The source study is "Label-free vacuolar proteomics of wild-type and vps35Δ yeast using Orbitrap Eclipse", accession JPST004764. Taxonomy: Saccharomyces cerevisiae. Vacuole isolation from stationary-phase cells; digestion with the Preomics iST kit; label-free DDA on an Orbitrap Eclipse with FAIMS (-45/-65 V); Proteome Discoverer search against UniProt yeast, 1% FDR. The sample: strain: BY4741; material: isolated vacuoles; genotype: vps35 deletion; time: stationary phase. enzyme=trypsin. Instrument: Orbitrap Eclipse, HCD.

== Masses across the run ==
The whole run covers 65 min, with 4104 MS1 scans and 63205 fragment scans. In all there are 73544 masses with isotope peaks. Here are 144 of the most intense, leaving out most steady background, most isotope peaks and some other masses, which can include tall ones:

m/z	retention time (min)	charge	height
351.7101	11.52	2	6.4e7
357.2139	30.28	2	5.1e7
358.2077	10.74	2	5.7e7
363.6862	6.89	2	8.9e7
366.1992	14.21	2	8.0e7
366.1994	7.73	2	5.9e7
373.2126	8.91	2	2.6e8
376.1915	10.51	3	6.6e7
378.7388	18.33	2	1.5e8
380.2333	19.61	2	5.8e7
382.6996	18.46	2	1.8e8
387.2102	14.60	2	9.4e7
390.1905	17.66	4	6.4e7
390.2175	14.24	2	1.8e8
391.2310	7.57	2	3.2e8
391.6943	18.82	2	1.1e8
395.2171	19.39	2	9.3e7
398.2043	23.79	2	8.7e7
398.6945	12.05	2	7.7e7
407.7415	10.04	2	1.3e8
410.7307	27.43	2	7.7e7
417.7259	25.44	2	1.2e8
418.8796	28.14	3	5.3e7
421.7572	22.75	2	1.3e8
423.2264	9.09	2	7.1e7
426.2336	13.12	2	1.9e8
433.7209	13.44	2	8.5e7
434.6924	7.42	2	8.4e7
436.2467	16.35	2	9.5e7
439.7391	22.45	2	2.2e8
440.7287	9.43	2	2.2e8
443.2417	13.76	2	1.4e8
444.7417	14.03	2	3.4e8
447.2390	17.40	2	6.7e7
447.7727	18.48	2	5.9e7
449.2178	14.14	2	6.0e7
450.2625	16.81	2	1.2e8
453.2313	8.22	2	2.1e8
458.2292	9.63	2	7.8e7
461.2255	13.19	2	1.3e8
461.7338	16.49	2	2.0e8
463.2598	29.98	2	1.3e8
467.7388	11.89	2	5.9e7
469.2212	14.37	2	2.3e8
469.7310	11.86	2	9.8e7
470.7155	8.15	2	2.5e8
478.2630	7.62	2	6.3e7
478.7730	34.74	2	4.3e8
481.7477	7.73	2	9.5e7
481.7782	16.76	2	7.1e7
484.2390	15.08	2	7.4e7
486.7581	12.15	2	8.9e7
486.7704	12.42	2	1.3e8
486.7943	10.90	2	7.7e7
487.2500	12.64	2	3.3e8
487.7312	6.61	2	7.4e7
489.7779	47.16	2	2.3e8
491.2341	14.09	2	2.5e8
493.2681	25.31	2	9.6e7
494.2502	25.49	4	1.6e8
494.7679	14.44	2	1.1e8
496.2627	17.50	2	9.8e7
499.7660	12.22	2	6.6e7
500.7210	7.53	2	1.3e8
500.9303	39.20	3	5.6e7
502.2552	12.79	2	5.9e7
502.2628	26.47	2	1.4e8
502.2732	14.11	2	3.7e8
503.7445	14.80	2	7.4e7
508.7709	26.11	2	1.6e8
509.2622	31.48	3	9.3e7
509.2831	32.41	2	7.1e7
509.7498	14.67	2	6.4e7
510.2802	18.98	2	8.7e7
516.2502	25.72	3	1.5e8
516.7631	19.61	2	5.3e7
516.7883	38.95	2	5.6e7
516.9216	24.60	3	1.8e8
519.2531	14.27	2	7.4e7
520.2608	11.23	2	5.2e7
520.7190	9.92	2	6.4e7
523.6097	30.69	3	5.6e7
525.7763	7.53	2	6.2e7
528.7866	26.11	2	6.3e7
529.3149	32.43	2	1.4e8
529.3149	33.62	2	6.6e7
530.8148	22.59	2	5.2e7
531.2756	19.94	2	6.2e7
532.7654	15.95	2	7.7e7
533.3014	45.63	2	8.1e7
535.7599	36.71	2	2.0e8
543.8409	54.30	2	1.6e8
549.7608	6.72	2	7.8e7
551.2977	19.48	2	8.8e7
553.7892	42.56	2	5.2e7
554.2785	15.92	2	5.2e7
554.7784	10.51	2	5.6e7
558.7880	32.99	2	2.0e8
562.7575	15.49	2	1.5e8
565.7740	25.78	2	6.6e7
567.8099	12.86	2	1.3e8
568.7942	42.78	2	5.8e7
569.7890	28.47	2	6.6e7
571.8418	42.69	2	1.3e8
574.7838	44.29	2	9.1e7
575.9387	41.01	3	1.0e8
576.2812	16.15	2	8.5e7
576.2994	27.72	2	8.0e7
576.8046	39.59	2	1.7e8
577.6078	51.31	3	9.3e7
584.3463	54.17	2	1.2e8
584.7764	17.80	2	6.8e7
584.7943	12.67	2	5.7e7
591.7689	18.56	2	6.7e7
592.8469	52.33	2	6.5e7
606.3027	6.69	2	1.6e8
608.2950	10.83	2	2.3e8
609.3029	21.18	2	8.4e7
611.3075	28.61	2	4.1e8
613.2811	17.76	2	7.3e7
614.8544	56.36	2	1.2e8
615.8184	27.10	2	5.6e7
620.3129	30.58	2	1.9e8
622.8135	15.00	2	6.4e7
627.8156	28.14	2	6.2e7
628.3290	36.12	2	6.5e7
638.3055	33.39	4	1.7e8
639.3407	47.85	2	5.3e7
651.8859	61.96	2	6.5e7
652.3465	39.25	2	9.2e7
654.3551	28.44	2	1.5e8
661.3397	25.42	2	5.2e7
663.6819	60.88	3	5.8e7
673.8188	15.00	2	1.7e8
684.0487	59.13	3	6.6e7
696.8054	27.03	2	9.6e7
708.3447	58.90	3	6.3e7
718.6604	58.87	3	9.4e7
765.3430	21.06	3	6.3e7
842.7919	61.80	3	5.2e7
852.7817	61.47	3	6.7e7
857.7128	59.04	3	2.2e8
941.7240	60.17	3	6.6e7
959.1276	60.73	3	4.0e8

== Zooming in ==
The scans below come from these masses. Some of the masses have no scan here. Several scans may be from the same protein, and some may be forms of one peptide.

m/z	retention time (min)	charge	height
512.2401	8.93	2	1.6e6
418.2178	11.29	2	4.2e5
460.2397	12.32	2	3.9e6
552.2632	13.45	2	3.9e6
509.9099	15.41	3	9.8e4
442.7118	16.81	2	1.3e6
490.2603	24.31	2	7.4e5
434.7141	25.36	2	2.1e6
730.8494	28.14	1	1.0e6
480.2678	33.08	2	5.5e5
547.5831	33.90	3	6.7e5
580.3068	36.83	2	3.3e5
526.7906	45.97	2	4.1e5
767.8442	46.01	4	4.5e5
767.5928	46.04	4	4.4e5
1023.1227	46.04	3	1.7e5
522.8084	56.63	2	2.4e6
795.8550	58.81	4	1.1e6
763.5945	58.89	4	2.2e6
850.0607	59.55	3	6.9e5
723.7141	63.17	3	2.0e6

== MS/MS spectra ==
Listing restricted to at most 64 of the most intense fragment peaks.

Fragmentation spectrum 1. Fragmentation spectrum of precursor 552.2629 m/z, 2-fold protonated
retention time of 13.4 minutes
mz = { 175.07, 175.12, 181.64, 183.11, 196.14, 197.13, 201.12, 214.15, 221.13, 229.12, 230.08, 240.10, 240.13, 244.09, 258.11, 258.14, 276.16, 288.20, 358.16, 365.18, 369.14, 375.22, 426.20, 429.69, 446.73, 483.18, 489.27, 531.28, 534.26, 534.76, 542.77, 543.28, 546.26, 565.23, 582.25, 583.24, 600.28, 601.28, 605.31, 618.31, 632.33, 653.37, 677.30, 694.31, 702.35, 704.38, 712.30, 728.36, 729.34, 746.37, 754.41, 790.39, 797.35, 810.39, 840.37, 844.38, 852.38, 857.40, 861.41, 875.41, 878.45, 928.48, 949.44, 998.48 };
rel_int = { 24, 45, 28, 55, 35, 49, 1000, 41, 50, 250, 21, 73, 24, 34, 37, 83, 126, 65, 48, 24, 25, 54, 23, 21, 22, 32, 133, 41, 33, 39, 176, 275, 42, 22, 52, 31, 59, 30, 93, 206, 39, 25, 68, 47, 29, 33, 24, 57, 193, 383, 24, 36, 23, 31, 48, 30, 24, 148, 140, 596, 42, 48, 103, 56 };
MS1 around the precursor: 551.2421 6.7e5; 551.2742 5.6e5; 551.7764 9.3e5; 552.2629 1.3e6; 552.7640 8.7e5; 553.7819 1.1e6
What it could be:
#1 DLEQENVEK | secure, 99%
Marked peaks: a2 at 201.12, b2 at 229.12, int EQ-H2O at 240.10, int EN at 244.09, int EQ at 258.11, y2-H2O at 258.14, y2 at 276.16, b3 at 358.16, y3 at 375.22, y7-NH3^2+ at 429.69, y4 at 489.27, y5-NH3 at 601.28, y5 at 618.31, y6-H2O at 728.36, y6-NH3 at 729.34, y6 at 746.37, y7-H2O at 857.40, y7 at 875.41

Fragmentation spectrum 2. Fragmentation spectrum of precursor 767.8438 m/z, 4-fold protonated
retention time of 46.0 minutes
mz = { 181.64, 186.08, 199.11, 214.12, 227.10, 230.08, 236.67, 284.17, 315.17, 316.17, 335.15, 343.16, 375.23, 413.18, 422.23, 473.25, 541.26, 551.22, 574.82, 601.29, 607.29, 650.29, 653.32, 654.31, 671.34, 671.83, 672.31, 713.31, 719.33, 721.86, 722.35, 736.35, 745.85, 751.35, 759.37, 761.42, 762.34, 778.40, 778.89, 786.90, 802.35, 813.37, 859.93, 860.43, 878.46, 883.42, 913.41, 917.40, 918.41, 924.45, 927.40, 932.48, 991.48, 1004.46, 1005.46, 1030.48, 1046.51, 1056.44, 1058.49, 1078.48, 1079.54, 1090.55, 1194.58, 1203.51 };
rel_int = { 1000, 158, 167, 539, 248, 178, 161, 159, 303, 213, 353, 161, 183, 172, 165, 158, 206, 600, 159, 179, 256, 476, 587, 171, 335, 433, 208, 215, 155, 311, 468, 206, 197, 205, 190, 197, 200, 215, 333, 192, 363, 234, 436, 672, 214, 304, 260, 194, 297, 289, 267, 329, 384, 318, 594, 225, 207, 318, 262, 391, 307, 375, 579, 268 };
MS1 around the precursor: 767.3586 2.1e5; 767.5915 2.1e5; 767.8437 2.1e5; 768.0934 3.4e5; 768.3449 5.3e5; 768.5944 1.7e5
What it could be:
#1 VNTPEWDAM(ox)C(cam)EYLTNHVNYLESTHK via the M+1 peak | secure, 99%
Marked peaks: b2 at 214.12, y2 at 284.17, b3 at 315.17, int PEW at 413.18, b5 at 541.26, y5 at 601.29, y11^2+ at 671.34, y12^2+ at 721.86, y12^2+ M+1 at 722.35, y13^2+ at 778.40, y13^2+ M+1 at 778.89, y14^2+ at 859.93, y7-NH3 at 860.43, b8 at 913.41, y22^3+ at 918.41, y15^2+ at 924.45, y8 at 991.48, y16^2+ at 1004.46, y9 at 1090.55

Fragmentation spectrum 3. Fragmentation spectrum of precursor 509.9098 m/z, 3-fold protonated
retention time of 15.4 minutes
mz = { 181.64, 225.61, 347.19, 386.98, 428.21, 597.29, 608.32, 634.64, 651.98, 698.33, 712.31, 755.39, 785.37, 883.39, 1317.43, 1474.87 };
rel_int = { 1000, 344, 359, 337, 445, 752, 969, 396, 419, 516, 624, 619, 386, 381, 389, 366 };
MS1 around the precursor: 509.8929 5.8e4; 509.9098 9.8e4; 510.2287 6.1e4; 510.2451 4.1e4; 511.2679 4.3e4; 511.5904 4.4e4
What it could be:
#1 KDPSISDSTSYAEK | probable, 90%
Marked peaks: y3 at 347.19, b4 at 428.21, y5 at 597.29, y6 at 698.33, y7 at 785.37

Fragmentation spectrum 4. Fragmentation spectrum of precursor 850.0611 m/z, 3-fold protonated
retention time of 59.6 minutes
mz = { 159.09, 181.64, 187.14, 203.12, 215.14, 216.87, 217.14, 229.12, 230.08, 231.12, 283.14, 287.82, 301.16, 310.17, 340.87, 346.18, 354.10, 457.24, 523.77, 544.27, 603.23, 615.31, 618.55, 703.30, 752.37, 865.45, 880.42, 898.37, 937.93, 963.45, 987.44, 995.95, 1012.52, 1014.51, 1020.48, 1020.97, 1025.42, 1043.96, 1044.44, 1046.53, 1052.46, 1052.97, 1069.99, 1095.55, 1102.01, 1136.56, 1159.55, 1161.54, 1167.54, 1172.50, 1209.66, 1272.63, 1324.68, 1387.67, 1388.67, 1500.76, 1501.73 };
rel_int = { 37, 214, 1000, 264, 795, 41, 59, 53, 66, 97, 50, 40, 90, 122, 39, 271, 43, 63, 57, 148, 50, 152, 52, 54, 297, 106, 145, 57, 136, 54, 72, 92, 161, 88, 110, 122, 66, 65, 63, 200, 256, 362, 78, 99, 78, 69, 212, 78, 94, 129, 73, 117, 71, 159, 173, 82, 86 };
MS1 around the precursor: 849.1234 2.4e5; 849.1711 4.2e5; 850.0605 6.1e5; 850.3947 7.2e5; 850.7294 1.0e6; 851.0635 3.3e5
What it could be:
#1 TLMVNDDGSDLDIM(ox)FIHASFYK | secure, 99%
Marked peaks: a2 at 187.14, int MV-CO at 203.12, b2 at 215.14, int DL at 229.12, int ND at 230.08, int MV at 231.12, y2 at 310.17, b3 at 346.18, y3 at 457.24, y4 at 544.27, y5 at 615.31, y6 at 752.37, y7 at 865.45, y15^2+ at 880.42, y16^2+ at 937.93, y8 at 1012.52, y18-NH3^2+ at 1043.96, y18^2+ at 1052.46, y18^2+ M+1 at 1052.97, y9-CH4SO at 1095.55, y19^2+ at 1102.01, y9 at 1159.55, y10 at 1272.63, y11 at 1387.67, y11 M+1 at 1388.67, y12 at 1500.76

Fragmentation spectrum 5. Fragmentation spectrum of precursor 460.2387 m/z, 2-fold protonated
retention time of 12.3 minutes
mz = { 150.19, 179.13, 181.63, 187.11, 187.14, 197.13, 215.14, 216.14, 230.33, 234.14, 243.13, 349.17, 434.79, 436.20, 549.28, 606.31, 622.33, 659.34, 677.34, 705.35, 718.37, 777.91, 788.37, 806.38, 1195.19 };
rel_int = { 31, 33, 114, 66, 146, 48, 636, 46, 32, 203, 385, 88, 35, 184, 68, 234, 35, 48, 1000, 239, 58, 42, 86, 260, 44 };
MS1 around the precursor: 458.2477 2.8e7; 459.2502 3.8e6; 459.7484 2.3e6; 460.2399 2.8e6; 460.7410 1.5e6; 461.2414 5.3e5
What it could be:
#1 LEAGLSDSK | secure, 99%
Marked peaks: a2 at 215.14, y2 at 234.14, b2 at 243.13, y3 at 349.17, y4 at 436.20, y5 at 549.28, y6 at 606.31, y7-H2O at 659.34, y7 at 677.34, y8-H2O at 788.37, y8 at 806.38

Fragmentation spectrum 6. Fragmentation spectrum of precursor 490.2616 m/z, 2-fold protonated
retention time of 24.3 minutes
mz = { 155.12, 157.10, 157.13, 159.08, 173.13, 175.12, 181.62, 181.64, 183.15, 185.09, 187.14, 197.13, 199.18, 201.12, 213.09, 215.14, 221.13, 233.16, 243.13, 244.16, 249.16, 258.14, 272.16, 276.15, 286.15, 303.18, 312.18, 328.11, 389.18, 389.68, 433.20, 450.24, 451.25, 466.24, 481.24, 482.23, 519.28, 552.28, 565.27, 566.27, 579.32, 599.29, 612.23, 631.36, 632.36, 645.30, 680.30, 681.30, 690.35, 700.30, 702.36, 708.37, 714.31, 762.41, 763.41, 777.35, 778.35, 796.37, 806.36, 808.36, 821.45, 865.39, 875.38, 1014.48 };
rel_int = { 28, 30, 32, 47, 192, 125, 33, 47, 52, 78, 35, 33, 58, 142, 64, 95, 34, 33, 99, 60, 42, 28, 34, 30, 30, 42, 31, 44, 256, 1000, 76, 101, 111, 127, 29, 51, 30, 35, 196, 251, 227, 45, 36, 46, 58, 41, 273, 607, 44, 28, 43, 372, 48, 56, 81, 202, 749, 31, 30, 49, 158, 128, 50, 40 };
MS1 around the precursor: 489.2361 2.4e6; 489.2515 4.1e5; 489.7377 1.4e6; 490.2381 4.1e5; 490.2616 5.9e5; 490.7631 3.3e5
What it could be:
#1 SAIELYQR | secure, 99%
Marked peaks: b2 at 159.08, y1 at 175.12, a3 at 244.16, b3 at 272.16, y2-NH3 at 286.15, y2 at 303.18, y3 at 466.24, y4 at 579.32, y5-H2O at 690.35, y5 at 708.37, y6 at 821.45

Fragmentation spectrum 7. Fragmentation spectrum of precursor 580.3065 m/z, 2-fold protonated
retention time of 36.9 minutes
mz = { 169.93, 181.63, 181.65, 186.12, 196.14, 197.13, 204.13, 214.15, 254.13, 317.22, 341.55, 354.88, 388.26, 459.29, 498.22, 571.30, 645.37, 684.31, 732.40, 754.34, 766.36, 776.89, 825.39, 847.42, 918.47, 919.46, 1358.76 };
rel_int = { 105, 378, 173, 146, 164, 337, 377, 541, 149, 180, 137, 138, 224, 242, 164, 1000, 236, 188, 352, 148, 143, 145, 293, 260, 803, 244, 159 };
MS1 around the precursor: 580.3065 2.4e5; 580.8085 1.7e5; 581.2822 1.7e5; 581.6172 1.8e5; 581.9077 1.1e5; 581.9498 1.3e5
What it could be:
#1 QIADSWAAIGK | secure, 99%
Marked peaks: y2-H2O at 186.12, y2 at 204.13, a2 at 214.15, y3 at 317.22, y4 at 388.26, y5 at 459.29, b5-NH3 at 498.22, precursor-H2O^2+ at 571.30, y6 at 645.37, y7 at 732.40, b7-H2O at 754.34, b8-H2O at 825.39, y8 at 847.42, y9 at 918.47

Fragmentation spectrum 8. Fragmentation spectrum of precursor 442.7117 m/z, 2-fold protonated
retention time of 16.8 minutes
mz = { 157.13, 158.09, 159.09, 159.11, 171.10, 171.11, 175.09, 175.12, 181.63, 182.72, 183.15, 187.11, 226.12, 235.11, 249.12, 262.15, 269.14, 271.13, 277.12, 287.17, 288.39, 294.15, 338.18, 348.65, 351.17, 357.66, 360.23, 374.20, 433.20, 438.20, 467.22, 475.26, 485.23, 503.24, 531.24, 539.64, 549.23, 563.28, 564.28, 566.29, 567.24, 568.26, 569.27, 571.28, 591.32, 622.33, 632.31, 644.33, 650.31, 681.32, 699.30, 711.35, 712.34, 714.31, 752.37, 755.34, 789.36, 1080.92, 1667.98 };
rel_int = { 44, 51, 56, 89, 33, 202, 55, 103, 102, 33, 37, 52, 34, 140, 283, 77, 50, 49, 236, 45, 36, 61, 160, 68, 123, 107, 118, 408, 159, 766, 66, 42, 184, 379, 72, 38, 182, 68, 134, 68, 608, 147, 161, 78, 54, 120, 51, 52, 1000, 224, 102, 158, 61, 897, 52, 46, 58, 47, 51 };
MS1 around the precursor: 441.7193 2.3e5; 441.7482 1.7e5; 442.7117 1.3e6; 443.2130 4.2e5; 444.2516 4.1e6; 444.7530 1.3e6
What it could be:
#1 GLFESGM(ox)K | secure, 99%
Marked peaks: b2 at 171.11, y3-CH4SO at 287.17, y2 at 294.15, y6-H2O^2+ at 348.65, y3 at 351.17, y6^2+ at 357.66, y4-CH4SO at 374.20, y4 at 438.20, y5-CH4SO at 503.24, y5-H2O at 549.23, y5 at 567.24, y6-CH4SO at 650.31, y6 at 714.31

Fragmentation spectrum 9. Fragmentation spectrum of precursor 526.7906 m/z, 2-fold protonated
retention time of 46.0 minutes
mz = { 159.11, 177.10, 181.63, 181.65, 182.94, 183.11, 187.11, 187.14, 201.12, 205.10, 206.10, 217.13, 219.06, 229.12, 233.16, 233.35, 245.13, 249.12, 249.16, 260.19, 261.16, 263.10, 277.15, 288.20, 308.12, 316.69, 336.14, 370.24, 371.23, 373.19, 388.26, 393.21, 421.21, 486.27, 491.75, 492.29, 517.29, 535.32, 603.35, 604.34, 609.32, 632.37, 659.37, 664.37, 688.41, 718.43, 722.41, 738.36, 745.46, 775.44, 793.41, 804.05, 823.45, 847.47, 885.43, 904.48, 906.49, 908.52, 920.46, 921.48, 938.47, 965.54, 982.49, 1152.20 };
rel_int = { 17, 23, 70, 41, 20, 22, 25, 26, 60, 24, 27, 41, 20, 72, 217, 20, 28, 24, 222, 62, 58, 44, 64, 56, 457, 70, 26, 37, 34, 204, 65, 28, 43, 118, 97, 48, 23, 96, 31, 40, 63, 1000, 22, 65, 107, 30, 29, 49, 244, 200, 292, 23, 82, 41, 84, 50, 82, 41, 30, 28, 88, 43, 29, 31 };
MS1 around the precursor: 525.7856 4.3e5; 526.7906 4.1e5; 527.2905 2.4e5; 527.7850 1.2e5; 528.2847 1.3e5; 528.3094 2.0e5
What it could be:
#1 SGYLPFQLK | secure, 99%
Marked peaks: y2 at 260.19, b3 at 308.12, y5^2+ at 316.69, y3-H2O at 370.24, y3-NH3 at 371.23, int PFQ at 373.19, y3 at 388.26, a4 at 393.21, b4 at 421.21, int LPFQ at 486.27, y4 at 535.32, y5 at 632.37, y6 at 745.46, y7 at 908.52, y8 at 965.54

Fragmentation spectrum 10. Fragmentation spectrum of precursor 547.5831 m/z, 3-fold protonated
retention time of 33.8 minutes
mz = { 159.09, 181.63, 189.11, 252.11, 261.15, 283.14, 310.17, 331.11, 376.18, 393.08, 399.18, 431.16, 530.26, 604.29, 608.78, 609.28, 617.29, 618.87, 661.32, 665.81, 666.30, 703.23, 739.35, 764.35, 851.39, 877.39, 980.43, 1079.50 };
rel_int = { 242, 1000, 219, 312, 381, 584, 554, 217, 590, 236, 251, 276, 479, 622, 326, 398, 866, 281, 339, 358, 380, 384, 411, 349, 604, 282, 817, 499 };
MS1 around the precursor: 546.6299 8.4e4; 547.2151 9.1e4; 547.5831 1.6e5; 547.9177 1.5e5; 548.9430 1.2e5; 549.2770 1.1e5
What it could be:
#1 YFNHVESFSGYYK | secure, 99%
Marked peaks: int NH at 252.11, a2 at 283.14, y2 at 310.17, int FNH at 399.18, y4 at 530.26, y10^2+ at 608.78, y10^2+ M+1 at 609.28, y5 at 617.29, b5 at 661.32, y11^2+ at 665.81, y12^2+ at 739.35, y6 at 764.35, y7 at 851.39, b7 at 877.39, y8 at 980.43, y9 at 1079.50

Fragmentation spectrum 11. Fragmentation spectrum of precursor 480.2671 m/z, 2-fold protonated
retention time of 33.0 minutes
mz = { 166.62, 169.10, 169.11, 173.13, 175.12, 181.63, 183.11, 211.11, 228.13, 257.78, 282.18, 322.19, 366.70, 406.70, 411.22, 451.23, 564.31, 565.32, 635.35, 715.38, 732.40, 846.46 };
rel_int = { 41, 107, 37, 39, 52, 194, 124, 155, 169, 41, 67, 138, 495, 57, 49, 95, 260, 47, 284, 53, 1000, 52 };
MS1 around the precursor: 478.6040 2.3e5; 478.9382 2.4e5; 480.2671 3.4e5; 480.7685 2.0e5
What it could be:
#1 LNPALEFR | secure, 99%
Marked peaks: int PA at 169.10, y1 at 175.12, b2-NH3 at 211.11, b2 at 228.13, int PAL at 282.18, y2 at 322.19, y6^2+ at 366.70, int PALE at 411.22, y3 at 451.23, y4 at 564.31, y5 at 635.35, y6 at 732.40

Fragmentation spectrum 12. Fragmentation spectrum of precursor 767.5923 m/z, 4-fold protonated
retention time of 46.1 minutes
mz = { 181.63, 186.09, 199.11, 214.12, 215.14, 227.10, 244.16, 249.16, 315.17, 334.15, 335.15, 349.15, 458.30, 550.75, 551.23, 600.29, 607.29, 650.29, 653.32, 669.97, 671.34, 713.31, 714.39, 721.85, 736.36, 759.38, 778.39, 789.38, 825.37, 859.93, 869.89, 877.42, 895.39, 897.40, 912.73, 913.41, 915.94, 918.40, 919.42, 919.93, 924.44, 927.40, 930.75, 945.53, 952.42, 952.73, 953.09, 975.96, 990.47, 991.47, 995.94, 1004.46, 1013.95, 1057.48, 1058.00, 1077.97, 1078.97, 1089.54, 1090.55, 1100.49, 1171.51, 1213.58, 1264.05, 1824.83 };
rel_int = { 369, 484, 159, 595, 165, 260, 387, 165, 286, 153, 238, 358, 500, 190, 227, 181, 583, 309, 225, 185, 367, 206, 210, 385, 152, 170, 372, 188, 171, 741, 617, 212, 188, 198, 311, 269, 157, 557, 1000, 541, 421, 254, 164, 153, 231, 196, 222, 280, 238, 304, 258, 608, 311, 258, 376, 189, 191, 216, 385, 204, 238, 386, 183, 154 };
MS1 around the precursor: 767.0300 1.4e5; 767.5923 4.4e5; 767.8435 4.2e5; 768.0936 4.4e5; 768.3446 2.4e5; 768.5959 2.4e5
What it could be:
#1 VNTPEWDAM(ox)C(cam)EYLTNHVNYLESTHK | secure, 99%
Marked peaks: b2 at 214.12, b3 at 315.17, y16^3+ at 669.97, y11^2+ at 671.34, y6 at 714.39, y12^2+ at 721.85, y13^2+ at 778.39, y14^2+ at 859.93, b8-H2O at 895.39, b8 at 913.41, y15-NH3^2+ at 915.94, y22^3+ at 918.40, y15^2+ at 924.44, y8 at 991.47, y16-NH3^2+ at 995.94, y16^2+ at 1004.46, y17^2+ at 1077.97, y9 at 1090.55, y20^2+ at 1264.05

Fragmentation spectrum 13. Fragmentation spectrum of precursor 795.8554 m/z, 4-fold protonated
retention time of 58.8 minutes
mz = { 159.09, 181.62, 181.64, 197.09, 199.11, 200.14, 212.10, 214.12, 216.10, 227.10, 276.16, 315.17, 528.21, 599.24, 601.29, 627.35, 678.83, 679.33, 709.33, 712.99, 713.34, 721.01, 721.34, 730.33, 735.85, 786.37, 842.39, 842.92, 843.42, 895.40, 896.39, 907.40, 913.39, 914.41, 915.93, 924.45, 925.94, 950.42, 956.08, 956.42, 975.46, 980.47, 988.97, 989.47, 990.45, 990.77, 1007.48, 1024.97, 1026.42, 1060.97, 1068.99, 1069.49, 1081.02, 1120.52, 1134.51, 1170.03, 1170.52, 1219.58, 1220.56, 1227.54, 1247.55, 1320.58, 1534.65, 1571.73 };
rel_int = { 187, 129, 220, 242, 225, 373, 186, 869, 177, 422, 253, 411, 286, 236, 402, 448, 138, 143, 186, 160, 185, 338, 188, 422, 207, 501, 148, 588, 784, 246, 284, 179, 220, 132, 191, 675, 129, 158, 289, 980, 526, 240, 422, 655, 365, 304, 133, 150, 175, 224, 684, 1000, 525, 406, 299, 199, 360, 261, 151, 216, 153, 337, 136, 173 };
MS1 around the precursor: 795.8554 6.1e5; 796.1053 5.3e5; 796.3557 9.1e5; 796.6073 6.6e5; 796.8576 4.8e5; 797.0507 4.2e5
Compared with scan 12, this peptide measures about 113.05 Da heavier. Shared peaks include that scan's b2, b3 and b8. Moved by the same mass, divided by the ion's charge: that scan's y17^2+ to 1134.51 (y18^2+ here), y20^2+ to 1320.58 (y21^2+ here), y22^3+ to 956.08 (y23^3+ here).
What it could be:
#1 VNTPEWDAMC(cam)EYLTNHVNYLESTHKE | secure, 99%
Marked peaks: W immonium at 159.09, b2-NH3 at 197.09, int TP at 199.11, b2 at 214.12, int NT at 216.10, int PE at 227.10, y2 at 276.16, b3 at 315.17, int PEWD at 528.21, int PEWDA at 599.24, y5 at 601.29, y11^2+ at 678.83, y11^2+ M+1 at 679.33, b6-H2O at 709.33, y17^3+ at 712.99, y6 at 730.33, y12^2+ at 735.85, y13^2+ at 786.37, y14^2+ at 842.92, y7 at 843.42, b8-H2O at 895.40, b8-NH3 at 896.39, b8 at 913.39, y15-NH3^2+ at 915.93, y15^2+ at 924.45, y23^3+ at 956.08, y16-NH3^2+ at 980.47, y16^2+ at 988.97, y16^2+ M+1 at 989.47, b9-H2O at 1026.42, y17^2+ at 1068.99, y17^2+ M+1 at 1069.49, y9 at 1120.52, y18^2+ at 1134.51, y19^2+ at 1170.03, y10 at 1219.58, y20^2+ at 1227.54, y21^2+ at 1320.58, y13 at 1571.73

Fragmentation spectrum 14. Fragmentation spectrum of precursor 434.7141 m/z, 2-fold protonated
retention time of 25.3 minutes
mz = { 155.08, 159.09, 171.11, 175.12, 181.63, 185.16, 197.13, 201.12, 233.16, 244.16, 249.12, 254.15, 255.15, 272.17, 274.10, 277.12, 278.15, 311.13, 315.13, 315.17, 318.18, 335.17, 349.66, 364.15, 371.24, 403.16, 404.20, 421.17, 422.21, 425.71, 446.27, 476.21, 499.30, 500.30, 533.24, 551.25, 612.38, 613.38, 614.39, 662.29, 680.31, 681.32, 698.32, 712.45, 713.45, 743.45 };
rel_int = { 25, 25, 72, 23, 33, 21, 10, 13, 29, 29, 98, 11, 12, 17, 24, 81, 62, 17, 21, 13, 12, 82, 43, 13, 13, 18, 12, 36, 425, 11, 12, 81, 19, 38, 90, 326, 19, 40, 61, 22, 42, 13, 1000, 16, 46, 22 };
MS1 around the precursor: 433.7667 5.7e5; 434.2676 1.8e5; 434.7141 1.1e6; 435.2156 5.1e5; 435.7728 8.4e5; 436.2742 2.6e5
Against scan 8, this peptide measures about 16.00 Da lighter. Shared peaks include that scan's b2. Shifted by that mass: that scan's y2 to 278.15, y3 to 335.17, y4 to 422.21, y5 to 551.25, y6 to 698.32.
What it could be:
#1 GLFESGMK | secure, 99%
Marked peaks: b2 at 171.11, int FE-CO at 249.12, int ESG at 274.10, int FE at 277.12, y2 at 278.15, b3 at 318.18, y3 at 335.17, y6^2+ at 349.66, int FES at 364.15, int FESG at 421.17, y4 at 422.21, precursor-H2O^2+ at 425.71, y5-H2O at 533.24, y5 at 551.25, y6-H2O at 680.31, y6 at 698.32
Further peaks fit a co-eluting peptide: GPVLQVPR, 2+, precursor 433.27. Ions: b2 at 155.08, y1 at 175.12, b3 at 254.15, y2 at 272.17, y3 at 371.24, y4 at 499.30, y5 at 612.38

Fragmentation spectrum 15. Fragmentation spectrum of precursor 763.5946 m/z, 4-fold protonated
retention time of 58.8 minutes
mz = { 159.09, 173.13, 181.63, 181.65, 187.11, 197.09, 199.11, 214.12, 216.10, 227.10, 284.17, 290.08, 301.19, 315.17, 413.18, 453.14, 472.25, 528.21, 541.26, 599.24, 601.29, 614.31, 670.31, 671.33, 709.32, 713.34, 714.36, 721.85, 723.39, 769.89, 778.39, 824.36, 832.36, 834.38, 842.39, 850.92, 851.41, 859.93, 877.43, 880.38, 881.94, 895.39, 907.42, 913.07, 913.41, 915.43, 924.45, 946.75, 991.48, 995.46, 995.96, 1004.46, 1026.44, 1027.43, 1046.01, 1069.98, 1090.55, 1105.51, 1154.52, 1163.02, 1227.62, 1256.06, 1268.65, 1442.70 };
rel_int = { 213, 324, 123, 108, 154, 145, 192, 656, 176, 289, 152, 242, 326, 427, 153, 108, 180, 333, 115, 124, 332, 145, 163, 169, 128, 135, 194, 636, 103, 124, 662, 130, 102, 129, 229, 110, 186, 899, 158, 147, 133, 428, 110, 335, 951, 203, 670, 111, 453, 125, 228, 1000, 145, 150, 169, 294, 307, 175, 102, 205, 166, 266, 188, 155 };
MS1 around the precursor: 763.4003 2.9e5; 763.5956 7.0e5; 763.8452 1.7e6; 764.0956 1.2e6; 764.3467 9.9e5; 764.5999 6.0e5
Relative to scan 12, the neutral mass is about 15.99 Da lighter. Recurring here: that scan's y8, y9, y11^2+, y12^2+, y13^2+, y14^2+, y15^2+ and y16^2+. Moved by the same mass, divided by the ion's charge: scan 12's y17^2+ to 1069.98, y20^2+ to 1256.06, y22^3+ to 913.07.
What it could be:
#1 VNTPEWDAMC(cam)EYLTNHVNYLESTHK | secure, 99%
Marked peaks: W immonium at 159.09, b2-NH3 at 197.09, int TP at 199.11, b2 at 214.12, int NT at 216.10, int PE at 227.10, y2 at 284.17, int C(cam)E at 290.08, b3 at 315.17, int PEW at 413.18, int C(cam)EY at 453.14, y4 at 472.25, int PEWD at 528.21, b5 at 541.26, int PEWDA at 599.24, y5 at 601.29, y10^2+ at 614.31, y11^2+ at 671.33, b6-H2O at 709.32, y12-NH3^2+ at 713.34, y12^2+ at 721.85, y13-NH3^2+ at 769.89, y13^2+ at 778.39, b7-H2O at 824.36, y14-H2O^2+ at 850.92, y14-NH3^2+ at 851.41, y14^2+ at 859.93, b8-H2O at 895.39, y22^3+ at 913.07, b8 at 913.41, y15-H2O^2+ at 915.43, y15^2+ at 924.45, y23^3+ at 946.75, y8 at 991.48, y16-H2O^2+ at 995.46, y16-NH3^2+ at 995.96, y16^2+ at 1004.46, b9-H2O at 1026.44, b9-NH3 at 1027.43, y17^2+ at 1069.98, y9 at 1090.55, y18^2+ at 1105.51, y19-NH3^2+ at 1154.52, y19^2+ at 1163.02, y10 at 1227.62, y20^2+ at 1256.06, y12 at 1442.70

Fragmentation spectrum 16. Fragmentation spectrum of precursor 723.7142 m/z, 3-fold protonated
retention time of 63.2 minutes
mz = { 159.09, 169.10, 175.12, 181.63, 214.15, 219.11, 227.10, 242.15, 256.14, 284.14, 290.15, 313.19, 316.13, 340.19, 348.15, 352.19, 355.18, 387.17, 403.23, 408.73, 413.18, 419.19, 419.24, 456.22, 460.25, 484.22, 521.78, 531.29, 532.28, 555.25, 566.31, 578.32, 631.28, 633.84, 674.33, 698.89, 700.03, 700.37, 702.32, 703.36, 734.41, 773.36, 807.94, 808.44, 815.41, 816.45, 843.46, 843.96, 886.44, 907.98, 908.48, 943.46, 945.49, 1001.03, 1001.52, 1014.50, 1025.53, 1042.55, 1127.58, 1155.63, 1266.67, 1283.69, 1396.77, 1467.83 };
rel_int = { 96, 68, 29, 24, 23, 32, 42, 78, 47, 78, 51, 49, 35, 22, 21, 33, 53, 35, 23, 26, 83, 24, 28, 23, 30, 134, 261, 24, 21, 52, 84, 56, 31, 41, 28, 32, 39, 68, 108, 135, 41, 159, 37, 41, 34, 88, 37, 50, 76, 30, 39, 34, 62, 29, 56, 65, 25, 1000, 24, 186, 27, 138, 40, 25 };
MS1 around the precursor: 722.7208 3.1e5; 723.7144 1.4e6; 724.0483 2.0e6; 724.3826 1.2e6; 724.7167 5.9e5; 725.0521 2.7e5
What it could be:
#1 APWEAFAIQLPELHFMLR | secure, 99%
Marked peaks: W immonium at 159.09, b2 at 169.10, y1 at 175.12, int IQ-CO at 214.15, int AF at 219.11, int PE at 227.10, int IQ at 242.15, int PW-CO at 256.14, int PW at 284.14, int AFA at 290.15, int AIQ at 313.19, int WE at 316.13, int LPE at 340.19, int EAF at 348.15, y5^2+ at 352.19, b3 at 355.18, int WEA at 387.17, int AFAI at 403.23, y6^2+ at 408.73, int PWE at 413.18, int EAFA at 419.19, y3 at 419.24, a4 at 456.22, int FAIQ at 460.25, b4 at 484.22, y8^2+ at 521.78, b5 at 555.25, y4 at 566.31, y9^2+ at 578.32, int PWEAF at 631.28, y10-NH3^2+ at 633.84, a6 at 674.33, y11^2+ at 698.89, y17^3+ at 700.03, y17^3+ M+1 at 700.37, b6 at 702.32, y12^2+ at 734.41, b7 at 773.36, y13^2+ at 807.94, y13^2+ M+1 at 808.44, y6 at 816.45, y14^2+ at 843.46, y14^2+ M+1 at 843.96, b8 at 886.44, y15^2+ at 907.98, y15^2+ M+1 at 908.48, y7 at 945.49, y16^2+ at 1001.03, y16^2+ M+1 at 1001.52, b9 at 1014.50, y8-NH3 at 1025.53, y8 at 1042.55, b10 at 1127.58, y9 at 1155.63, y10-NH3 at 1266.67, y10 at 1283.69, y11 at 1396.77

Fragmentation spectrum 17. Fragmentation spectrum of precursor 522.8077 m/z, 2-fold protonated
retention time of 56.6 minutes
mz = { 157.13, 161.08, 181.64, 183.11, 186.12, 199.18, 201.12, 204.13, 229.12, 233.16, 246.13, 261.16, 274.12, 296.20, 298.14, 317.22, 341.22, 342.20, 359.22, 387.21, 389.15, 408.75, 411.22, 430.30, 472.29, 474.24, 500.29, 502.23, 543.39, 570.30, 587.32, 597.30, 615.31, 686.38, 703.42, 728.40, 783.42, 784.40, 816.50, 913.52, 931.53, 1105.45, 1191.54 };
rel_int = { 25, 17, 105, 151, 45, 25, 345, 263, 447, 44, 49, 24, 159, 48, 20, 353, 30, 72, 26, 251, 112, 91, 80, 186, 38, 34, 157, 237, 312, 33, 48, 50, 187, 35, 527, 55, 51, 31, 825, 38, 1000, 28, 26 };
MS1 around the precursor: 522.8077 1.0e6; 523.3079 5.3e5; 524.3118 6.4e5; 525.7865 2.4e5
What it could be:
#1 IDLC(cam)LILGK | secure, 99%
Marked peaks: y2-H2O at 186.12, a2 at 201.12, y2 at 204.13, b2 at 229.12, int LC(cam)-CO at 246.13, int LC(cam) at 274.12, y3 at 317.22, b3 at 342.20, int LC(cam)L at 387.21, int DLC(cam) at 389.15, y7^2+ at 408.75, y4 at 430.30, a4 at 474.24, int LC(cam)LI at 500.29, b4 at 502.23, y5 at 543.39, a5 at 587.32, b5-H2O at 597.30, b5 at 615.31, y6 at 703.42, b6 at 728.40, y7 at 816.50, y8-H2O at 913.52, y8 at 931.53

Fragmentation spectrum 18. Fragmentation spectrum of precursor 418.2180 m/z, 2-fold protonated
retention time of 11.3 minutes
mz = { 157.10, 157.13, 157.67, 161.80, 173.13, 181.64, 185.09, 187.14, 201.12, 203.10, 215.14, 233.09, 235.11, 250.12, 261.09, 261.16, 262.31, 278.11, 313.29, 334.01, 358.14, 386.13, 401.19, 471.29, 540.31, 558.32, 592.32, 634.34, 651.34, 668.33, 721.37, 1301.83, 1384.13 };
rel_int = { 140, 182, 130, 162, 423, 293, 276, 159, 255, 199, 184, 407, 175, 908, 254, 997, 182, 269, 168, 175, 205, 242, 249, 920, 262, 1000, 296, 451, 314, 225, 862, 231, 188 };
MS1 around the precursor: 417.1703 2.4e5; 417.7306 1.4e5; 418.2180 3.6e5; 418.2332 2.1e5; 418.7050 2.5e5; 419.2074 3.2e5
What it could be:
#1 NYSPINK | probable, 85%
Marked peaks: int SP-CO at 157.10, int SP at 185.09, a2 at 250.12, b2-NH3 at 261.09, y2 at 261.16, b2 at 278.11, y4 at 471.29, y5-H2O at 540.31, y5 at 558.32

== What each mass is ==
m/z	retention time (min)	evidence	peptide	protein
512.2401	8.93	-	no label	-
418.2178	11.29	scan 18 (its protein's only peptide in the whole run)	NYSPINK	PUN1 (rests on one peptide)
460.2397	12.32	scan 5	LEAGLSDSK	TPM1
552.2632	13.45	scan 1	DLEQENVEK	TPM1
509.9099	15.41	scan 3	KDPSISDSTSYAEK	SFK1
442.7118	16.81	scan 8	GLFESGM(ox)K	SEC72
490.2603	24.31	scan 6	SAIELYQR	GCR2
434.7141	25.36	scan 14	GLFESGMK	SEC72
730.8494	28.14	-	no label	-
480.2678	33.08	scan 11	LNPALEFR	FDC1
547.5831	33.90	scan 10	YFNHVESFSGYYK	SFK1
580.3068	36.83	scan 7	QIADSWAAIGK	FDC1
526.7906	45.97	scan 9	SGYLPFQLK	SFK1
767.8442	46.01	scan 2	VNTPEWDAM(ox)C(cam)EYLTNHVNYLESTHK via the M+1 peak	MNN5
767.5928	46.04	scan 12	VNTPEWDAM(ox)C(cam)EYLTNHVNYLESTHK	MNN5
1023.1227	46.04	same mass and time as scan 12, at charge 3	VNTPEWDAM(ox)C(cam)EYLTNHVNYLESTHK	MNN5
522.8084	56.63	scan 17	IDLC(cam)LILGK	SEC72
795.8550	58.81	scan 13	VNTPEWDAMC(cam)EYLTNHVNYLESTHKE	MNN5
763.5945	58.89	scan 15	VNTPEWDAMC(cam)EYLTNHVNYLESTHK	MNN5
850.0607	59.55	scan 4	TLMVNDDGSDLDIM(ox)FIHASFYK	MNN5
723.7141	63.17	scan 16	APWEAFAIQLPELHFMLR	SEC72

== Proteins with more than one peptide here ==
- Scans 1 and 5: 2 peptides of Tropomyosin-1 (TPM1, P17536). These scans cover residues 31-39 and 60-68 of its 199 residues.
- Scans 2, 4, 12, 13 and 15: 3 peptides of Alpha-1,2-mannosyltransferase MNN5 (MNN5, P46982). These scans cover residues 471-492 and 555-580 of its 586 residues.
- Scans 3, 9 and 10: 3 peptides of Protein SFK1 (SFK1, P35735). These scans cover residues 88-96, 98-111 and 295-307 of its 353 residues.
- Scans 7 and 11: 2 peptides of Ferulic acid decarboxylase 1 (FDC1, Q03034). These scans cover residues 4-11 and 196-206 of its 503 residues.
- Scans 8, 14, 16 and 17: 3 peptides of Translocation protein SEC72 (SEC72, P39742). These scans cover residues 60-67, 93-110 and 113-121 of its 193 residues.